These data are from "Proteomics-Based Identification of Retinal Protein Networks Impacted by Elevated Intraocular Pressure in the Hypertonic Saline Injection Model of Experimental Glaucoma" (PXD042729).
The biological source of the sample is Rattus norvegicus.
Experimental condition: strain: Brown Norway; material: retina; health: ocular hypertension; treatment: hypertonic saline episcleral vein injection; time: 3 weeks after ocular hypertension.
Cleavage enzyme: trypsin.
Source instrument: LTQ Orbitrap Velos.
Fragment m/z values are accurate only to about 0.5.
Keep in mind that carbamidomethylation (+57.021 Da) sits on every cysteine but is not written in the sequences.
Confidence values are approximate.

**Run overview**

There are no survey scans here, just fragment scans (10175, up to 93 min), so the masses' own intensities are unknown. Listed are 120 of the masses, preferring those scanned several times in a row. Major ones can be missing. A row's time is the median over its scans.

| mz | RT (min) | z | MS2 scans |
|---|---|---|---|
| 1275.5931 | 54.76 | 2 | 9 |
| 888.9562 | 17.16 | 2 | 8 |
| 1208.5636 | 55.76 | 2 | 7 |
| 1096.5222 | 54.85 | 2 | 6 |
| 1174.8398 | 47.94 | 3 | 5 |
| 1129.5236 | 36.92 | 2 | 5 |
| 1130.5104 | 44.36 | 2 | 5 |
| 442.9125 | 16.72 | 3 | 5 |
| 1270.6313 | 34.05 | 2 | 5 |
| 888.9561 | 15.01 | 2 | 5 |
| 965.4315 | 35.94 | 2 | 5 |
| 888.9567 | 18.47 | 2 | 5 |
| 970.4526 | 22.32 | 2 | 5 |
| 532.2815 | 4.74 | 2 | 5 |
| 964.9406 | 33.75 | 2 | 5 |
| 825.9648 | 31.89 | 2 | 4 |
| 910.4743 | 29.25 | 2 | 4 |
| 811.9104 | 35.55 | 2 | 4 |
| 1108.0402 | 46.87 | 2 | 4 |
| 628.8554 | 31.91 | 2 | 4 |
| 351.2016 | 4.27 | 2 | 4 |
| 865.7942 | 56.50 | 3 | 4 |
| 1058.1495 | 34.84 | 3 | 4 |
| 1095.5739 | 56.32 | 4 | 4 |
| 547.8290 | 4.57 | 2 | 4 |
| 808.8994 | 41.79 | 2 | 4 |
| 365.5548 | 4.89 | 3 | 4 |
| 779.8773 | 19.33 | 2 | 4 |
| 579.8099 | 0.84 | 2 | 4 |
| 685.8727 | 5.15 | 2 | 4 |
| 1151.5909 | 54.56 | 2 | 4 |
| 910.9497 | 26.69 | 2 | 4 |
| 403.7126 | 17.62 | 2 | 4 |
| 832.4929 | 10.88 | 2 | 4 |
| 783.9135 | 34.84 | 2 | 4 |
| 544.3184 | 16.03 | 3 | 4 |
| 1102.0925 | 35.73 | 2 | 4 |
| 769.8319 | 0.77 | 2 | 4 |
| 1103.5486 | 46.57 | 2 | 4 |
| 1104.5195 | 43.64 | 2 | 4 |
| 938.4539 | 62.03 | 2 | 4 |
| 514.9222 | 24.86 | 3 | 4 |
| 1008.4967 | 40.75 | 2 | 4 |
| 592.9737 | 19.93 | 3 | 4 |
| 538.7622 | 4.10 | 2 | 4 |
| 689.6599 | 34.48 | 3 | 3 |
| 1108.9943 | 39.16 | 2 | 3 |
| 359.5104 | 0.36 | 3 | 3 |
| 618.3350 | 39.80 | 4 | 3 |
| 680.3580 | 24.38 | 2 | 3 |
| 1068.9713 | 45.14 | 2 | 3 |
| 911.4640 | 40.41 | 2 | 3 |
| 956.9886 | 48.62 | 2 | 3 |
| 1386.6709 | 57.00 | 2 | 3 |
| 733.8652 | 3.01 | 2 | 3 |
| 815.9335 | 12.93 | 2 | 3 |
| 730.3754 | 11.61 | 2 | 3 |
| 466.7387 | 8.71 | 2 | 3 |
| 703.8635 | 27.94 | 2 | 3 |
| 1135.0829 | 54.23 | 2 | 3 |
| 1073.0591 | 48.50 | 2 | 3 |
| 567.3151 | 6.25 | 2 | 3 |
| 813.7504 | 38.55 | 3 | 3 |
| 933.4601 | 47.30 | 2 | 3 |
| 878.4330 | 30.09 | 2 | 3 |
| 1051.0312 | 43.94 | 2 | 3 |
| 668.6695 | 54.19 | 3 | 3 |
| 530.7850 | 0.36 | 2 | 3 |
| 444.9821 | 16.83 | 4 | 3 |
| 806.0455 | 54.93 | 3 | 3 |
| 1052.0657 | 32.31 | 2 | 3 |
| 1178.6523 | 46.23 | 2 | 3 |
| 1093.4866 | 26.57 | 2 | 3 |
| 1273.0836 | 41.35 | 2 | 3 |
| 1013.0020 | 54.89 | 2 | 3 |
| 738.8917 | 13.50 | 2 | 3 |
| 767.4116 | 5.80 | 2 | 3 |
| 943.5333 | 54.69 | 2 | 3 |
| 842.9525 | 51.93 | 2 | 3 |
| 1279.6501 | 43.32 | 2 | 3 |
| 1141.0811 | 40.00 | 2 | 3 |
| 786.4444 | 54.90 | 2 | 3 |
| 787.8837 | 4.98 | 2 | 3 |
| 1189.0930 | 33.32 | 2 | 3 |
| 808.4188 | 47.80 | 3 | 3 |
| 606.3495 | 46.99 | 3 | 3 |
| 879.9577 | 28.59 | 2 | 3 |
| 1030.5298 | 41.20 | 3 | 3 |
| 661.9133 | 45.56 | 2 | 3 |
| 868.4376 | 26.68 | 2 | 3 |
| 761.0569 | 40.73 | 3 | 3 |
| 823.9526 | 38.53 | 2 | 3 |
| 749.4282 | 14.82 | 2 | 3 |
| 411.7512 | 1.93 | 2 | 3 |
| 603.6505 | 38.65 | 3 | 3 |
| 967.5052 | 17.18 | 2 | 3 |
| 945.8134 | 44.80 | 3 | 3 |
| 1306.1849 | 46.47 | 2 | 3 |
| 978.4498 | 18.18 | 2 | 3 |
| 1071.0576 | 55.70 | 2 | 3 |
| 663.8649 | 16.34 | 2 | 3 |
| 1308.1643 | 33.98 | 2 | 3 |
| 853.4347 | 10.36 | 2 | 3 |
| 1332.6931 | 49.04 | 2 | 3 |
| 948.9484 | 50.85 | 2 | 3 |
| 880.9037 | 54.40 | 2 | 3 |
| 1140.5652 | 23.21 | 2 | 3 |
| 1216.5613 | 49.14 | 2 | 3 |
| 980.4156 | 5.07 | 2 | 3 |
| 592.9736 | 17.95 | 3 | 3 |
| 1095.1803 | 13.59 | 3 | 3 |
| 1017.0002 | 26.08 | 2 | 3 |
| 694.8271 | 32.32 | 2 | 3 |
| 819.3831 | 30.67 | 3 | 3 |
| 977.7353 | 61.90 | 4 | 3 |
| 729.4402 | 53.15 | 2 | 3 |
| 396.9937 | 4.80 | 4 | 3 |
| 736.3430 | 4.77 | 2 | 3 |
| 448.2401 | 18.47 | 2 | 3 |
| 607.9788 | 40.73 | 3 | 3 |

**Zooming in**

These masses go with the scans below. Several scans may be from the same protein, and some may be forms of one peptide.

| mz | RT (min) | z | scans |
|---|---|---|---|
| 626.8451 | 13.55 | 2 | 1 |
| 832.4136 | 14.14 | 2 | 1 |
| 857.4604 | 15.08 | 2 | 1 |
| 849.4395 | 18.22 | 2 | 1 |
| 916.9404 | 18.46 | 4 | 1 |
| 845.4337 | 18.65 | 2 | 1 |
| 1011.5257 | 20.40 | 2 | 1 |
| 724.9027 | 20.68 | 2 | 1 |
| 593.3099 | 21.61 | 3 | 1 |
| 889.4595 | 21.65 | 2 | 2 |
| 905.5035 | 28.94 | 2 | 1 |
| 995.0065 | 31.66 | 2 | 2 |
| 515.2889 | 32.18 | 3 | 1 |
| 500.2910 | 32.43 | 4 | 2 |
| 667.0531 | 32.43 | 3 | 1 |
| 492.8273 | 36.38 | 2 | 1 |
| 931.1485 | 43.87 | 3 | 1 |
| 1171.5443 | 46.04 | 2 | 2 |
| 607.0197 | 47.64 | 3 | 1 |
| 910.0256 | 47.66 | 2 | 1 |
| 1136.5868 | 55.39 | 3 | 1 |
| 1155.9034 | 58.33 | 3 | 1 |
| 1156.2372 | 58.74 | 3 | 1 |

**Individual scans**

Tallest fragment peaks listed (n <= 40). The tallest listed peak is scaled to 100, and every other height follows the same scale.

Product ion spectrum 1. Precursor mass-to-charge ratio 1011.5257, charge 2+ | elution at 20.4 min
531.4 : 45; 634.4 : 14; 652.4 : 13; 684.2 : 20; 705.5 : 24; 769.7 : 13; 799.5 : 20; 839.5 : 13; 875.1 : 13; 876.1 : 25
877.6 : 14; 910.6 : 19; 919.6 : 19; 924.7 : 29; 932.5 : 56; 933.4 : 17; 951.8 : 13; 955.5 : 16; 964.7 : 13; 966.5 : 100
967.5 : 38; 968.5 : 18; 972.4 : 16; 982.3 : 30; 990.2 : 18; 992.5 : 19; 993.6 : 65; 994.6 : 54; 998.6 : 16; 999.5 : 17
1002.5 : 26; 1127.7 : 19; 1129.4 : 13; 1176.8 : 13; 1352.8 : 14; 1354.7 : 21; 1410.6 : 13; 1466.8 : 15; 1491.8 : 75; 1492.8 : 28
Candidate: ASPAGTAGGPGAGVATAGTGPVAAR
ID confidence: 90%
Peak assignments: y9 799.5; y13 1127.7; y16 1352.8; y17++ 705.5; y18 1466.8; y19++ 769.7; y23++ 932.5; y22-H2O++ 875.1; b9-H2O 652.4; b20-H2O 1491.8; prec-H2O++ 1002.5; b20-H2O 13C 1492.8

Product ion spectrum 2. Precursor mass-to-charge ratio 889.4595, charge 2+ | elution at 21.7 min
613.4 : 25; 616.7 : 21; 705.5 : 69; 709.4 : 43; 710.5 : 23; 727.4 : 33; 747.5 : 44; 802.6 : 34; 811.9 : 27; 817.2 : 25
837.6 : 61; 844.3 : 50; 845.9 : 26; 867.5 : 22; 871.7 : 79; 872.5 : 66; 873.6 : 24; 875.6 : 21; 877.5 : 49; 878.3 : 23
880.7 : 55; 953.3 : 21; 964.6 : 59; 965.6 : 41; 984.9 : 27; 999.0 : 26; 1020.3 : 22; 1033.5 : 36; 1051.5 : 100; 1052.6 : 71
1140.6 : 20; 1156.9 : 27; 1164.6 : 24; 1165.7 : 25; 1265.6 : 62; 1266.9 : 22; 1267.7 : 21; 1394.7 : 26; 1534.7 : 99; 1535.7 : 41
Candidate: GVQVETISSGDGRTFPK
ID confidence: 99%
Peak assignments: y6 705.5; y8 877.5; y9 964.6; y10 1051.5; y11 1164.6; y12 1265.6; y13 1394.7; y14++ 747.5; b7 727.4; b15 1534.7; b7-H2O 709.4; prec-H2O++ 880.7; b7-H2O 13C 710.5; y9 13C 965.6; y10 13C 1052.6; b15 13C 1535.7

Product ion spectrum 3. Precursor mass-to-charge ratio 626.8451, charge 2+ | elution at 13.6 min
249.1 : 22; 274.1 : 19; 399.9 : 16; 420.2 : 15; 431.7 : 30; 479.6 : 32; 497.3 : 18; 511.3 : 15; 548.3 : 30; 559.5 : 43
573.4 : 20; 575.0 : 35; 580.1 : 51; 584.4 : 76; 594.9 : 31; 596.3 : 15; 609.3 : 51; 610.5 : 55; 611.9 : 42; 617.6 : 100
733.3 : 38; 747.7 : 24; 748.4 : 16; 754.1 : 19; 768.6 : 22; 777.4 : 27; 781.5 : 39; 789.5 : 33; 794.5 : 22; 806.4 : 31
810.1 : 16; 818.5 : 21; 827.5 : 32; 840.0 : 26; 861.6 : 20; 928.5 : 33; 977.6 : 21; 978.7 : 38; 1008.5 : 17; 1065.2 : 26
Candidate: YLDSSKAVIEK
ID confidence: 90%
Peak assignments: y5 559.5; y8 861.6; y8++ 431.7; b9 977.6; b5-H2O 548.3; b7-NH3 748.4; a2 249.1; prec-H2O++ 617.6

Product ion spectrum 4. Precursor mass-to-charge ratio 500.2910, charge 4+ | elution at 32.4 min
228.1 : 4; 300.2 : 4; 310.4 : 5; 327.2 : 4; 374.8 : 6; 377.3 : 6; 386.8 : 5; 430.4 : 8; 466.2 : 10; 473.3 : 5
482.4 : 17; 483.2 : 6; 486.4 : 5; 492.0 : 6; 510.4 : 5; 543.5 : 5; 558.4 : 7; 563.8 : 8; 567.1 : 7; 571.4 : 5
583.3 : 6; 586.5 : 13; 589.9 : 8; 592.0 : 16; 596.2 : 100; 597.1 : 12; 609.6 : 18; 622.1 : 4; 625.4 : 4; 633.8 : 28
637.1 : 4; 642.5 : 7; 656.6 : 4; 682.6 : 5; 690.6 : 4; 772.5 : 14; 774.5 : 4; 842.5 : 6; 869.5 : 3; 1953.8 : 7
Candidate: VLNKLGGVEFNIDLPNKK
ID confidence: 99%
Peak assignments: y4 486.4; y5++ 300.2; y10++ 609.6; y14++ 772.5; y16+++ 596.2; b3 327.2; b4++ 228.1; b6 625.4; b7 682.6; b11++ 586.5; b12-H2O++ or y17+++ 633.8

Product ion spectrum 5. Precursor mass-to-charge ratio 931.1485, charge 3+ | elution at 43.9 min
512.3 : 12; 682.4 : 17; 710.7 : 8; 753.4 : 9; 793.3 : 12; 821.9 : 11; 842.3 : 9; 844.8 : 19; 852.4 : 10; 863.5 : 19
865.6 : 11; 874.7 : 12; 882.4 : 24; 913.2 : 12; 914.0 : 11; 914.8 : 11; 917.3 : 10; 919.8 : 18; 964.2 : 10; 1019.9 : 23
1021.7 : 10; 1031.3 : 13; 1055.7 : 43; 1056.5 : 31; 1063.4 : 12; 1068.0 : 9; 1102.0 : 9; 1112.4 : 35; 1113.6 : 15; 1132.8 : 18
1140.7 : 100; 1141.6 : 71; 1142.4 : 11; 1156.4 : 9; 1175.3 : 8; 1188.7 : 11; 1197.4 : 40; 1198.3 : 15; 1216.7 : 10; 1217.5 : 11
Candidate: GFGHIGIAVPDVYEACKRFEELGVK
ID confidence: 90%
Peak assignments: y17++ 1019.9; y18++ 1055.7; y19++ 1112.4; y20++ 1140.7; y21++ 1197.4; b5 512.3; b7 682.4; b8 753.4; b9 852.4

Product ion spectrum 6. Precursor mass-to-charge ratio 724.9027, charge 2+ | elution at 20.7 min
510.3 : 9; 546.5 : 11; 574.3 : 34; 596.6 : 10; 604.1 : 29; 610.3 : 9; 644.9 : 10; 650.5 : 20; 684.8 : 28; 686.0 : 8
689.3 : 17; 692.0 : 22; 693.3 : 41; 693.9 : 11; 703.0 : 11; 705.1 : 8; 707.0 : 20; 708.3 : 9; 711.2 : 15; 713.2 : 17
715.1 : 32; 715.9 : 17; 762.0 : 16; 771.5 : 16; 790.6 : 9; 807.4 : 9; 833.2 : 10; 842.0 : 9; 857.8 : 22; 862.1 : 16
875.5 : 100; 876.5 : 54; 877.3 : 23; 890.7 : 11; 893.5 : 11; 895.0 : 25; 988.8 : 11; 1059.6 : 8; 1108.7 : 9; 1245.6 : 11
Candidate: LEM(ox)ALPQPVLHGK
ID confidence: 99%
Peak assignments: y6 650.5; y8 875.5; y9 988.8; y10 1059.6; y11++ 604.1; b5 574.3; b10 1108.7; b11 1245.6; y8 13C 876.5

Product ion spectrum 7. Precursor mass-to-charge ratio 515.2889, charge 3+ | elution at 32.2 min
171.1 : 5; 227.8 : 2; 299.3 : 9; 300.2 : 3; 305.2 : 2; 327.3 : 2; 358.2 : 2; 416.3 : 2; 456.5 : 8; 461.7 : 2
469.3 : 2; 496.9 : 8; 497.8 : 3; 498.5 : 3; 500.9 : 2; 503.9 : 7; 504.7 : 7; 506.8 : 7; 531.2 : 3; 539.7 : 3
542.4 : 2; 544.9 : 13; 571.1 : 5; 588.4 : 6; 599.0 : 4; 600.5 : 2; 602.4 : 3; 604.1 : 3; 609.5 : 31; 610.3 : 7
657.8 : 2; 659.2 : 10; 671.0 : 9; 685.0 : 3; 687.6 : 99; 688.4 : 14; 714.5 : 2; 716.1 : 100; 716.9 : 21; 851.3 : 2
Relative to scan 4, this peptide measures about 454.29 Da lighter. Shared peaks include scan 4's y10++. Moved by the same mass, divided by the ion's charge: that scan's b6 to 171.1 (b2 here), y14++ to 544.9 (y9++ here).
Candidate: LGGVEFNIDLPNKK
ID confidence: 99%
Peak assignments: y9++ 544.9; y10++ 609.5; y11++ 659.2; y12++ 687.6; y13++ 716.1; b2 171.1

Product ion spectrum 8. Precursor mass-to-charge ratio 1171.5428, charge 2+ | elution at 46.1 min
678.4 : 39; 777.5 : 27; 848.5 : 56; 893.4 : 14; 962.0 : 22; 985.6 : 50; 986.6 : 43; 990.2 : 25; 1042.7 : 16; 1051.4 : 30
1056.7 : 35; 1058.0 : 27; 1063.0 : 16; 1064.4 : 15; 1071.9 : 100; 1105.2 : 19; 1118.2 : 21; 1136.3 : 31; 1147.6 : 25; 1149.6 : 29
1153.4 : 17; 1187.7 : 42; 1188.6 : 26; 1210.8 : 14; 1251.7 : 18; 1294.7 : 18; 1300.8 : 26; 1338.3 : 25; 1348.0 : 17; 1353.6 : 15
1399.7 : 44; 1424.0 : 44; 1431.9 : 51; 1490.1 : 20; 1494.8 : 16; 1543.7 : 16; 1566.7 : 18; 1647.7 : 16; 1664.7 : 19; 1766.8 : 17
Candidate: TVYGGGCSEMLMAHAVTMLASR
ID confidence: 99%
Peak assignments: y6 678.4; y7 777.5; y8 848.5; y9 985.6; y10 1056.7; y11 1187.7; y12 1300.8; y13 1431.9; y15 1647.7; y19++ 990.2; y20++ 1071.9; b14 1494.8; b16 1664.7; b9-H2O 893.4; y11 13C 1188.6

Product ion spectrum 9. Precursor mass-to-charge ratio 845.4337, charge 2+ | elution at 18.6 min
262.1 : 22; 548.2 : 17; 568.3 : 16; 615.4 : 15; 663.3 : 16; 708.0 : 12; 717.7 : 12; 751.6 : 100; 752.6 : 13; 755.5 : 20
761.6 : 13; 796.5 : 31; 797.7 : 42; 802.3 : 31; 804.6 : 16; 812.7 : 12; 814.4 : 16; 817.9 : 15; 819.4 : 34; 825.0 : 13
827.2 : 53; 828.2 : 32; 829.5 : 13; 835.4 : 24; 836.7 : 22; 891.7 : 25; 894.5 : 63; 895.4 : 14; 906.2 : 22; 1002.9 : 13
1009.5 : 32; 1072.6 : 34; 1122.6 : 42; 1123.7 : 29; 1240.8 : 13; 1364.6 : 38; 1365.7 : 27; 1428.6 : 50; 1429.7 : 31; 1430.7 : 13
Candidate: STHGGKIDYIAGLDSR
ID confidence: 99%
Peak assignments: y2 262.1; y8 894.5; y9 1009.5; y10 1122.6; y13 1364.6; y14++ 751.6; y15++ 802.3; b6 568.3; b8 796.5; b10 1072.6; b14 1428.6; b7-H2O 663.3; prec-H2O++ 836.7; y8 13C 895.4; y10 13C 1123.7; y13 13C 1365.7; b14 13C 1429.7

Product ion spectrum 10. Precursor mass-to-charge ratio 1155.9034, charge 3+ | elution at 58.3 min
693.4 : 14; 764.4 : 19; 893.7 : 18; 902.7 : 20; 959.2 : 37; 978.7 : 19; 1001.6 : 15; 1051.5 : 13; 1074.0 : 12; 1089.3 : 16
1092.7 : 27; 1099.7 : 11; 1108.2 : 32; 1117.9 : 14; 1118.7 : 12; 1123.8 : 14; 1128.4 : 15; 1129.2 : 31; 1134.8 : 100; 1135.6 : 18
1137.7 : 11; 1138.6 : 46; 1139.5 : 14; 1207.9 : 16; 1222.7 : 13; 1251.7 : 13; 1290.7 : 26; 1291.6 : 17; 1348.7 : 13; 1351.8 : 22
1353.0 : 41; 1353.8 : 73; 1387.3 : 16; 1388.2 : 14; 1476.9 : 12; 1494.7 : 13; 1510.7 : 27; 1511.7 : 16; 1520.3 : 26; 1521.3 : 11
Candidate: EALLSSAVDHGSDEVKFWQDLM(ox)NIAGTTLSSK
ID confidence: 90%
Peak assignments: y7 693.4; y8 764.4; y11 1138.6; y12 1251.7; y14 1494.7; y17++ 978.7; y19++ 1092.7; y23++ 1290.7; y27++ 1476.9; y28++ 1520.3; y30+++ 1089.3; b15 1510.7; b17++ 893.7; b20++ 1108.2; b24++ 1351.8; b25++ 1387.3; y11 13C 1139.5; b15 13C 1511.7

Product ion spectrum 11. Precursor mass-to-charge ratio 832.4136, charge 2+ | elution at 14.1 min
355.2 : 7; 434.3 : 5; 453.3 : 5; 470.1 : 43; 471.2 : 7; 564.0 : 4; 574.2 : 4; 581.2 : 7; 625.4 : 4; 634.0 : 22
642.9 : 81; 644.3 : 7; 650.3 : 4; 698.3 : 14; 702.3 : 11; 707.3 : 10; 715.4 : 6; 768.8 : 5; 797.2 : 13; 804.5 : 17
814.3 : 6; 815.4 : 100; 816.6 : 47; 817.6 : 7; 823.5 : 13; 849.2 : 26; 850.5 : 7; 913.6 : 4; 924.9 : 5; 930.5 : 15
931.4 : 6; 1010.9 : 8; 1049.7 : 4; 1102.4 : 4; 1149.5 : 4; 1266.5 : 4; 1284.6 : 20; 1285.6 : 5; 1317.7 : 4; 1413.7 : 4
Candidate: SYEPQEDPGVKSVTK
ID confidence: 99%
Peak assignments: y4 434.3; y8 815.4; y9 930.5; y12 1284.6; y12++ 642.9; y13 1413.7; y13++ 707.3; b7 849.2; b10 1102.4; b12 1317.7; y6-NH3 644.3; y9-NH3 913.6; y12-H2O 1266.5; y12-H2O++ 634.0; y13-H2O++ 698.3; prec-H2O++ 823.5; y8 13C 816.6; y9 13C 931.4; y12 13C 1285.6

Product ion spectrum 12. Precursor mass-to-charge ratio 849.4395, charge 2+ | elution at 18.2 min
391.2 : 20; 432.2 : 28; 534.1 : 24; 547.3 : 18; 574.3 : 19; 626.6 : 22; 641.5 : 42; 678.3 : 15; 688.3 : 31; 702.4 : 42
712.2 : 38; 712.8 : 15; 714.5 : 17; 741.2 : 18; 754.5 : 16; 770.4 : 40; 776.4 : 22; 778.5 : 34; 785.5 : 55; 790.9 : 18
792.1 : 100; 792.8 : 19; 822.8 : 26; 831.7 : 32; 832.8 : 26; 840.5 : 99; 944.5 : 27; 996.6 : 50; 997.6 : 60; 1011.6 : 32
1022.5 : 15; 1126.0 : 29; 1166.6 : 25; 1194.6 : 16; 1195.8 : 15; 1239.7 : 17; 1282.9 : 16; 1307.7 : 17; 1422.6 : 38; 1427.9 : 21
Candidate: AAQTSDLEKIHLDEK
ID confidence: 99%
Peak assignments: y3 391.2; y5 641.5; y6 754.5; y8 1011.6; y10 1239.7; y12 1427.9; y12++ 714.5; y13++ 778.5; b6 574.3; b9 944.5; b11 1194.6; b12 1307.7; b13 1422.6; b13++ 712.2; a11 1166.6; prec-H2O++ 840.5

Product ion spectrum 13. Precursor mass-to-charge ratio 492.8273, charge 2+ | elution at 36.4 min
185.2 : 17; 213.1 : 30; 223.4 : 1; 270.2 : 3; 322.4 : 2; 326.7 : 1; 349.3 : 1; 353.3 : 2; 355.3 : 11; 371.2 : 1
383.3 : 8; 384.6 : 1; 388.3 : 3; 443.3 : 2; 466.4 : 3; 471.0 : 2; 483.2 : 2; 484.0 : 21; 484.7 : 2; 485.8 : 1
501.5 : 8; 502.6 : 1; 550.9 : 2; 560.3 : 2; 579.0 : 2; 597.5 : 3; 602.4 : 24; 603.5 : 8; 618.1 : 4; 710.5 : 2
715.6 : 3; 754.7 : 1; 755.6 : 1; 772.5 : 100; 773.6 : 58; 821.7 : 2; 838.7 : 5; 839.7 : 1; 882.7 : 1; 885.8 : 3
Candidate: VLGLTLLQK
ID confidence: 99%
Peak assignments: y3 388.3; y4 501.5; y5 602.4; y6 715.6; y7 772.5; y8 885.8; b2 213.1; b3 270.2; b4 383.3; b6 597.5; b7 710.5; b8 838.7; b5-H2O 466.4; b8-NH3 821.7; a2 185.2; a4 355.3; prec-H2O++ 484.0; y4 13C 502.6; y5 13C 603.5; y7 13C 773.6; b8 13C 839.7

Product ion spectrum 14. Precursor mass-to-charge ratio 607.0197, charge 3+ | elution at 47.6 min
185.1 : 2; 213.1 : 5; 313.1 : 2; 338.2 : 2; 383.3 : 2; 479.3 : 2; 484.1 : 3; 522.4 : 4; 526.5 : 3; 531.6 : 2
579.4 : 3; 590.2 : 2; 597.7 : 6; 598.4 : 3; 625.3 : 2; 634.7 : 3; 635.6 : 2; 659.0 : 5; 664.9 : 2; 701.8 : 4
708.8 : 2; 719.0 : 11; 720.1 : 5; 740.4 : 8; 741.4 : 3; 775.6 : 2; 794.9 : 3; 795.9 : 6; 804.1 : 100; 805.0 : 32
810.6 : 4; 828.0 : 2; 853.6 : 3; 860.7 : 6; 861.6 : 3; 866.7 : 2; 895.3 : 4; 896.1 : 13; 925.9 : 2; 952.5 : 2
Candidate: VLGLTLLQKLDFPSM(ox)K
ID confidence: 99%
Peak assignments: y5 625.3; y6 740.4; y7 853.6; y12++ 719.0; y13++ 775.6; y14++ 804.1; y15++ 860.7; b2 213.1; b4 383.3; b6-H2O 579.4; b15-H2O++ 828.0; y6 13C 741.4

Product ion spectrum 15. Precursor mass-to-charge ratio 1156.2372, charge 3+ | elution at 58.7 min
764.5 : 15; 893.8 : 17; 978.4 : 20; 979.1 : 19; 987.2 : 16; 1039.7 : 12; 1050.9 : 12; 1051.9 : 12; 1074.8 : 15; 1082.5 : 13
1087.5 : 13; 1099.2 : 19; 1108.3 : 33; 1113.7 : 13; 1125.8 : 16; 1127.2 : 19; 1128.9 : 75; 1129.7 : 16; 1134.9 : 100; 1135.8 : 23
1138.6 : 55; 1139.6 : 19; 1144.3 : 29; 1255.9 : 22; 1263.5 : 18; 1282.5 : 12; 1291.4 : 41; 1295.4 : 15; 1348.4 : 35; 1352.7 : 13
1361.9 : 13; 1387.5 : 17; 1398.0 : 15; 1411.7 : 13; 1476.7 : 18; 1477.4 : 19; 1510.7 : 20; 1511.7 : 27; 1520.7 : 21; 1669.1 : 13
Candidate: EALLSSAVDHGSDEVKFWQDLM(ox)NIAGTTLSSK picked at isotope +1
ID confidence: 80%
Could also be: EALLSSAVDHGSDEVKFWQDLM(ox)N(deam)IAGTTLSSK (5%); anything else (15%)
Peak assignments (top candidate): y8 764.5; y11 1138.6; y24++ 1348.4; y25++ 1398.0; y28++ 1520.7; y31++ 1669.1; b13 1282.5; b14 1411.7; b15 1510.7; b17++ 893.8; b19++ 1050.9; b20++ 1108.3; b23++ 1295.4; b25++ 1387.5; b20-H2O++ 1099.2; y27++ or y14-H2O 1476.7; y11 13C 1139.6

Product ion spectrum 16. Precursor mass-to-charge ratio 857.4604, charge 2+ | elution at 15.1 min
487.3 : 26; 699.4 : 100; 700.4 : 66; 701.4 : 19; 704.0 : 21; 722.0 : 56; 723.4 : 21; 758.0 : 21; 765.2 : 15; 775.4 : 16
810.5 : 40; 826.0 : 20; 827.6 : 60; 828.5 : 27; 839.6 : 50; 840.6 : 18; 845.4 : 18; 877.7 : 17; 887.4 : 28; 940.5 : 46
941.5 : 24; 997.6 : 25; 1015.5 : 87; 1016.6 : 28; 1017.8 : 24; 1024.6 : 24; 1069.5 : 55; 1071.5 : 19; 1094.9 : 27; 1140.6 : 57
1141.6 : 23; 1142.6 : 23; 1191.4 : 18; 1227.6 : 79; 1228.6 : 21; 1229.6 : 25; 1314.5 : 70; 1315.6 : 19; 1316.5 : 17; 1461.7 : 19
Candidate: SALKSSAEIQPAEQVR
ID confidence: 99%
Peak assignments: y6 699.4; y7 827.6; y8 940.5; y9 1069.5; y10 1140.6; y11 1227.6; y12 1314.5; y13++ 722.0; b5 487.3; b9 887.4; b10 1015.5; b10-H2O 997.6; y7 13C 828.5; y8 13C 941.5; b10 13C 1016.6; y10 13C 1141.6; y11 13C 1228.6; y12 13C 1315.6

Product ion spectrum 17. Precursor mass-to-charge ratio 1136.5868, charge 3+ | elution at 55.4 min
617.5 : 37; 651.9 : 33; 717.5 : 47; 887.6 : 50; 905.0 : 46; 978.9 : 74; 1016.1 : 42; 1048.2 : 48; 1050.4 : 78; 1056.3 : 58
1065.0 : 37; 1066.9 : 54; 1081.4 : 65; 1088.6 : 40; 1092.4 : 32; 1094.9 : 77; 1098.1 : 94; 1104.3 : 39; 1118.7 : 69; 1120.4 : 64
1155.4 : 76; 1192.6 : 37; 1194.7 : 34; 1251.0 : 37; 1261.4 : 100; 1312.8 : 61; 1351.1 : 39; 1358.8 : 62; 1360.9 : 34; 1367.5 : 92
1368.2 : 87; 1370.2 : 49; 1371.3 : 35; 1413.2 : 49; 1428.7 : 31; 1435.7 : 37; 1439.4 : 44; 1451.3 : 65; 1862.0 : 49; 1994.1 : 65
Candidate: RFEETGQELTELLEEEKLSCVPVLVFANK
ID confidence: 60%
Could also be: anything else (40%)
Peak assignments: y8 887.6; y11++ 617.5; y16 1862.0; b12++ 717.5; b21++ 1261.4

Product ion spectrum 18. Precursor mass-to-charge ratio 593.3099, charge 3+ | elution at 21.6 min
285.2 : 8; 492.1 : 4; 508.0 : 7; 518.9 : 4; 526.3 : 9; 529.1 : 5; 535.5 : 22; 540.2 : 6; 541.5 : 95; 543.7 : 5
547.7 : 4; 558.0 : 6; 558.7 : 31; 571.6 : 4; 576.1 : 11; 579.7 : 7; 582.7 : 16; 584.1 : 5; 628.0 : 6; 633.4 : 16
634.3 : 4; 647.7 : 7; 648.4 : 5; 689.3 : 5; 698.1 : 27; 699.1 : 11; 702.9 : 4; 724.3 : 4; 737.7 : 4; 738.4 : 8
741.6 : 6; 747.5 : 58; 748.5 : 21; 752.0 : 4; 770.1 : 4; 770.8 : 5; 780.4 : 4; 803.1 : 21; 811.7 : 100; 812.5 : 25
Candidate: GVQVETISSGDGRTFPK
ID confidence: 99%
Peak assignments: y5 648.4; y10++ 526.3; y11++ 582.7; y12++ 633.4; y13++ 698.1; y14++ 747.5; y15++ 811.7; y15+++ 541.5; b3 285.2

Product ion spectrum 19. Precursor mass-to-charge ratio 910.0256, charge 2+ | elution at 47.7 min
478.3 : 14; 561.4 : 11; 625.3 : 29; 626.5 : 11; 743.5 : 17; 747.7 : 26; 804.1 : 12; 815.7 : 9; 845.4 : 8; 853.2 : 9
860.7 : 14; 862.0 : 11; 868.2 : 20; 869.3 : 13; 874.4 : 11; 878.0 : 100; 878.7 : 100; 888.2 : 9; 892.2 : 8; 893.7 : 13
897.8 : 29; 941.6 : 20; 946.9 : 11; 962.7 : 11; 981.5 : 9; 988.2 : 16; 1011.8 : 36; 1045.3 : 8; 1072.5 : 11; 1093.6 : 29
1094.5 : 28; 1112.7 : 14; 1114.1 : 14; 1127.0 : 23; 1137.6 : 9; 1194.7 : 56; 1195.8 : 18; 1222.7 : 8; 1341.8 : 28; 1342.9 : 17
The same neutral mass as scan 14, in a different charge state and at about the same time. Shared peaks include scan 14's y5, y7, y14++ and y15++.
Candidate: VLGLTLLQKLDFPSM(ox)K
ID confidence: 90%
Peak assignments: y4 478.3; y5 625.3; y7 853.2; y8 981.5; y10 1222.7; y14++ 804.1; y15++ 860.7; b11 1194.7; b12 1341.8; y5 13C 626.5; b11 13C 1195.8; b12 13C 1342.9

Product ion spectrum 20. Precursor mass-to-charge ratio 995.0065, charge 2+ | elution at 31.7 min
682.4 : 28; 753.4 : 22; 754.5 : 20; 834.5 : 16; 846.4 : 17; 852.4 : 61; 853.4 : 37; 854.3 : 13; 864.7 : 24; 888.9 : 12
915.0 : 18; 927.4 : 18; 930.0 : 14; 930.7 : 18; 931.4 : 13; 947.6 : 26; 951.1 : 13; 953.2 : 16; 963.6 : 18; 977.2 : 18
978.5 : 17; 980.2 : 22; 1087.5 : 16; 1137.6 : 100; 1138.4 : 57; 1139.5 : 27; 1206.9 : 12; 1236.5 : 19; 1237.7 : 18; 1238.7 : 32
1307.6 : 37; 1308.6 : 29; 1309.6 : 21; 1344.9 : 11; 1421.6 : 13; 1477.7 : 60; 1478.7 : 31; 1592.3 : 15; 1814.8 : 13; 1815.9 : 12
Relative to scan 5, the neutral mass is about 802.43 Da lighter. Recurring here: that scan's b7, b8 and b9.
Candidate: GFGHIGIAVPDVYEACKR
ID confidence: 90%
Peak assignments: y9 1137.6; y10 1236.5; y11 1307.6; y13 1477.7; y15++ 864.7; b7 682.4; b8 753.4; b9 852.4; b17 1814.8; b9-H2O 834.5; b10-H2O 931.4; b9 13C 853.4; y9 13C 1138.4; y10 13C 1237.7; y13 13C 1478.7; b17 13C 1815.9

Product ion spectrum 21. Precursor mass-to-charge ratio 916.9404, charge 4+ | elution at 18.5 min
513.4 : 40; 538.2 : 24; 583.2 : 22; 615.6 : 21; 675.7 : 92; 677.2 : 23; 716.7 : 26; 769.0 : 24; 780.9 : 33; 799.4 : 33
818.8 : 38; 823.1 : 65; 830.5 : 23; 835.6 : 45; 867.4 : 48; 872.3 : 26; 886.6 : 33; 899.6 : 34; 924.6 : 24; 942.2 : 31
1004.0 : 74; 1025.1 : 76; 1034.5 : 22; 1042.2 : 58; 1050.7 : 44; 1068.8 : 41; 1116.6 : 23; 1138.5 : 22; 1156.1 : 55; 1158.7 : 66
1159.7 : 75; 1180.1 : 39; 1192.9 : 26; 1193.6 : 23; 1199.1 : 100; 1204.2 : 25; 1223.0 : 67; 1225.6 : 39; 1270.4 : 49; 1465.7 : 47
Candidate: AKEVVENEQTAASELDEGKASQPGPTAESQSSPHR
ID confidence: 90%
Peak assignments: y5 583.2; y13++ 675.7; y16++ 818.8; b12 1270.4; b19+++ 677.2; b20++ 1050.7

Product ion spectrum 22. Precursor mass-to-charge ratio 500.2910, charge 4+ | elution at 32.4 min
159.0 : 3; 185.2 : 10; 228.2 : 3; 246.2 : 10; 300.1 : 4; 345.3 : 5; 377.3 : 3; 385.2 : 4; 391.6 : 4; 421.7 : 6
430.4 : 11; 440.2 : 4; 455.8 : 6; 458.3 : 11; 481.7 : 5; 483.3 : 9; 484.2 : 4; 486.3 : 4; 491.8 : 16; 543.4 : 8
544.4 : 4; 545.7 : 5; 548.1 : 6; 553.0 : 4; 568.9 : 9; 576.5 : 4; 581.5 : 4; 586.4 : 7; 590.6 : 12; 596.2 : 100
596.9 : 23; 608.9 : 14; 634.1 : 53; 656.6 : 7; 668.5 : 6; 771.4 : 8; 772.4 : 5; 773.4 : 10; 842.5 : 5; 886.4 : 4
Same precursor as scan 4 and at about the same time. Shared peaks include scan 4's b4++, b11++, y4 and y16+++.
Candidate: VLNKLGGVEFNIDLPNKK
ID confidence: 99%
Peak assignments: y4 486.3; y16+++ 596.2; b4++ 228.2; b9++ 455.8; b11++ 586.4; y5-H2O 581.5; a2 185.2; y17+++ or b12-H2O++ 634.1

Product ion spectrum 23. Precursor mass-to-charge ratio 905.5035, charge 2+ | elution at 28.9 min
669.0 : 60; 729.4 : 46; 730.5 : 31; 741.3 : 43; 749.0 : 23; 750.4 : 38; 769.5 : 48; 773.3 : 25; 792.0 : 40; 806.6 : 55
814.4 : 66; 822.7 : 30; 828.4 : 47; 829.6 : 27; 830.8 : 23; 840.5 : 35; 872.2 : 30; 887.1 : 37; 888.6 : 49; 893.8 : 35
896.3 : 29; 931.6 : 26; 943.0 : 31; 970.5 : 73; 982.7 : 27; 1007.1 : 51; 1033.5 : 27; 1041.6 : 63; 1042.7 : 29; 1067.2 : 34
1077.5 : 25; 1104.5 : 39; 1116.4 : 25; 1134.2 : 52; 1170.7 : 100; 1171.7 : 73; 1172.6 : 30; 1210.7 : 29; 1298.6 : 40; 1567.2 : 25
Candidate: VVIAEKEAAAVEELNPK
ID confidence: 99%
Peak assignments: y6 729.4; y7 828.4; y9 970.5; y10 1041.6; y11 1170.7; y12 1298.6; y15++ 806.6; b7 769.5; b8 840.5; b10 982.7; b12 1210.7; y10 13C 1042.7; y11 13C 1171.7

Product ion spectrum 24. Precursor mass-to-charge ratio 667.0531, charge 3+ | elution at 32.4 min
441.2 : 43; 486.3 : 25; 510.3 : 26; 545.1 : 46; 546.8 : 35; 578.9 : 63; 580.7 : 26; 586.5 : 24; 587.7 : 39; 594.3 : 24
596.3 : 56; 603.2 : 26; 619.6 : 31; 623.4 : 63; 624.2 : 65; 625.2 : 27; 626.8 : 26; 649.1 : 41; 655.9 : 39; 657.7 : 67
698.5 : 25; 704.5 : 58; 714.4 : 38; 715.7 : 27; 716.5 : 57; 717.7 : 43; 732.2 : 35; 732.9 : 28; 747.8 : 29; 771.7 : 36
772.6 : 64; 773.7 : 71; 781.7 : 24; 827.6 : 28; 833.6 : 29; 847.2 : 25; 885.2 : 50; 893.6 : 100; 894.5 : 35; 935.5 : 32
Candidate: VLNKLGGVEFNIDLPNKK picked at isotope +1
ID confidence: 99%
Peak assignments: y4 486.3; y6 714.4; y7 827.6; y9++ 545.1; y14++ 772.6; y16++ 893.6; y16+++ 596.3; b8 781.7; b11++ 586.5

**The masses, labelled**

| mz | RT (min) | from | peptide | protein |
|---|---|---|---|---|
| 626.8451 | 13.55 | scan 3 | YLDSSKAVIEK | Ppid |
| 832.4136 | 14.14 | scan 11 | SYEPQEDPGVKSVTK | Taldo1 |
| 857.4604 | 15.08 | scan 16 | SALKSSAEIQPAEQVR | Epb41l2 |
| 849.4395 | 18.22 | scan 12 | AAQTSDLEKIHLDEK | Taldo1 |
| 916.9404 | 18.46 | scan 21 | AKEVVENEQTAASELDEGKASQPGPTAESQSSPHR | Epb41l2 |
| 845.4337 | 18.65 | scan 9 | STHGGKIDYIAGLDSR | Aprt |
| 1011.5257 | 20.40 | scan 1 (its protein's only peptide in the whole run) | ASPAGTAGGPGAGVATAGTGPVAAR | Taf10 (rests on one peptide) |
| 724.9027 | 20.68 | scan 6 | LEM(ox)ALPQPVLHGK | Cngb1 |
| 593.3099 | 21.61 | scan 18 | GVQVETISSGDGRTFPK | Fkbp1a |
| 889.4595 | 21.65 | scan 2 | GVQVETISSGDGRTFPK | Fkbp1a |
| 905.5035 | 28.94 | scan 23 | VVIAEKEAAAVEELNPK | Nap1l4 |
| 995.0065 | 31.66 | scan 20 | GFGHIGIAVPDVYEACKR | Glo1 |
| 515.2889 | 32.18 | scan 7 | LGGVEFNIDLPNKK | Atox1 |
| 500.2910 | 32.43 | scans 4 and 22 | VLNKLGGVEFNIDLPNKK | Atox1 |
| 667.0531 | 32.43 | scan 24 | VLNKLGGVEFNIDLPNKK picked at isotope +1 | Atox1 |
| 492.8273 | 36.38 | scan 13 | VLGLTLLQK | Glo1 |
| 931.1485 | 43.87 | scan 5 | GFGHIGIAVPDVYEACKRFEELGVK | Glo1 |
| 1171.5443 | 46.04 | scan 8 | TVYGGGCSEMLMAHAVTMLASR | Cct2 |
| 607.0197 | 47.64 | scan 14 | VLGLTLLQKLDFPSM(ox)K | Glo1 |
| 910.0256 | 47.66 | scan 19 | VLGLTLLQKLDFPSM(ox)K | Glo1 |
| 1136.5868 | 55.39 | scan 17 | RFEETGQELTELLEEEKLSCVPVLVFANK (uncertain) | Arl3, if the peptide is right |
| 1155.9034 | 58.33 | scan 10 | EALLSSAVDHGSDEVKFWQDLM(ox)NIAGTTLSSK | Cct2 |
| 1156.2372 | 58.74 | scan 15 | EALLSSAVDHGSDEVKFWQDLM(ox)NIAGTTLSSK picked at isotope +1 (uncertain) | Cct2 |

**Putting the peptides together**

- Scans 4, 7, 22 and 24: 2 peptides of Copper transport protein ATOX1 (Atox1, Q9WUC4). These scans cover residues 22-39 of its 68 residues.
- Scans 5, 13, 14, 19 and 20: 4 peptides of Lactoylglutathione lyase (Glo1, Q6P7Q4). These scans cover residues 52-67 and 124-148 of its 184 residues.
- Scans 8, 10 and 15: 2 peptides of T-complex protein 1 subunit beta (Cct2, Q5XIM9). These scans cover residues 139-170 and 406-427 of its 535 residues.
- Scans 11 and 12: 2 peptides of Transaldolase (Taldo1, Q9EQS0). These scans cover residues 205-219 and 278-292 of its 337 residues.
- Scans 16 and 21: 2 peptides of Erythrocyte membrane protein band 4.1-like 2 (Epb41l2, A0A0G2K162). These scans cover residues 27-61 and 149-164 of its 1048 residues.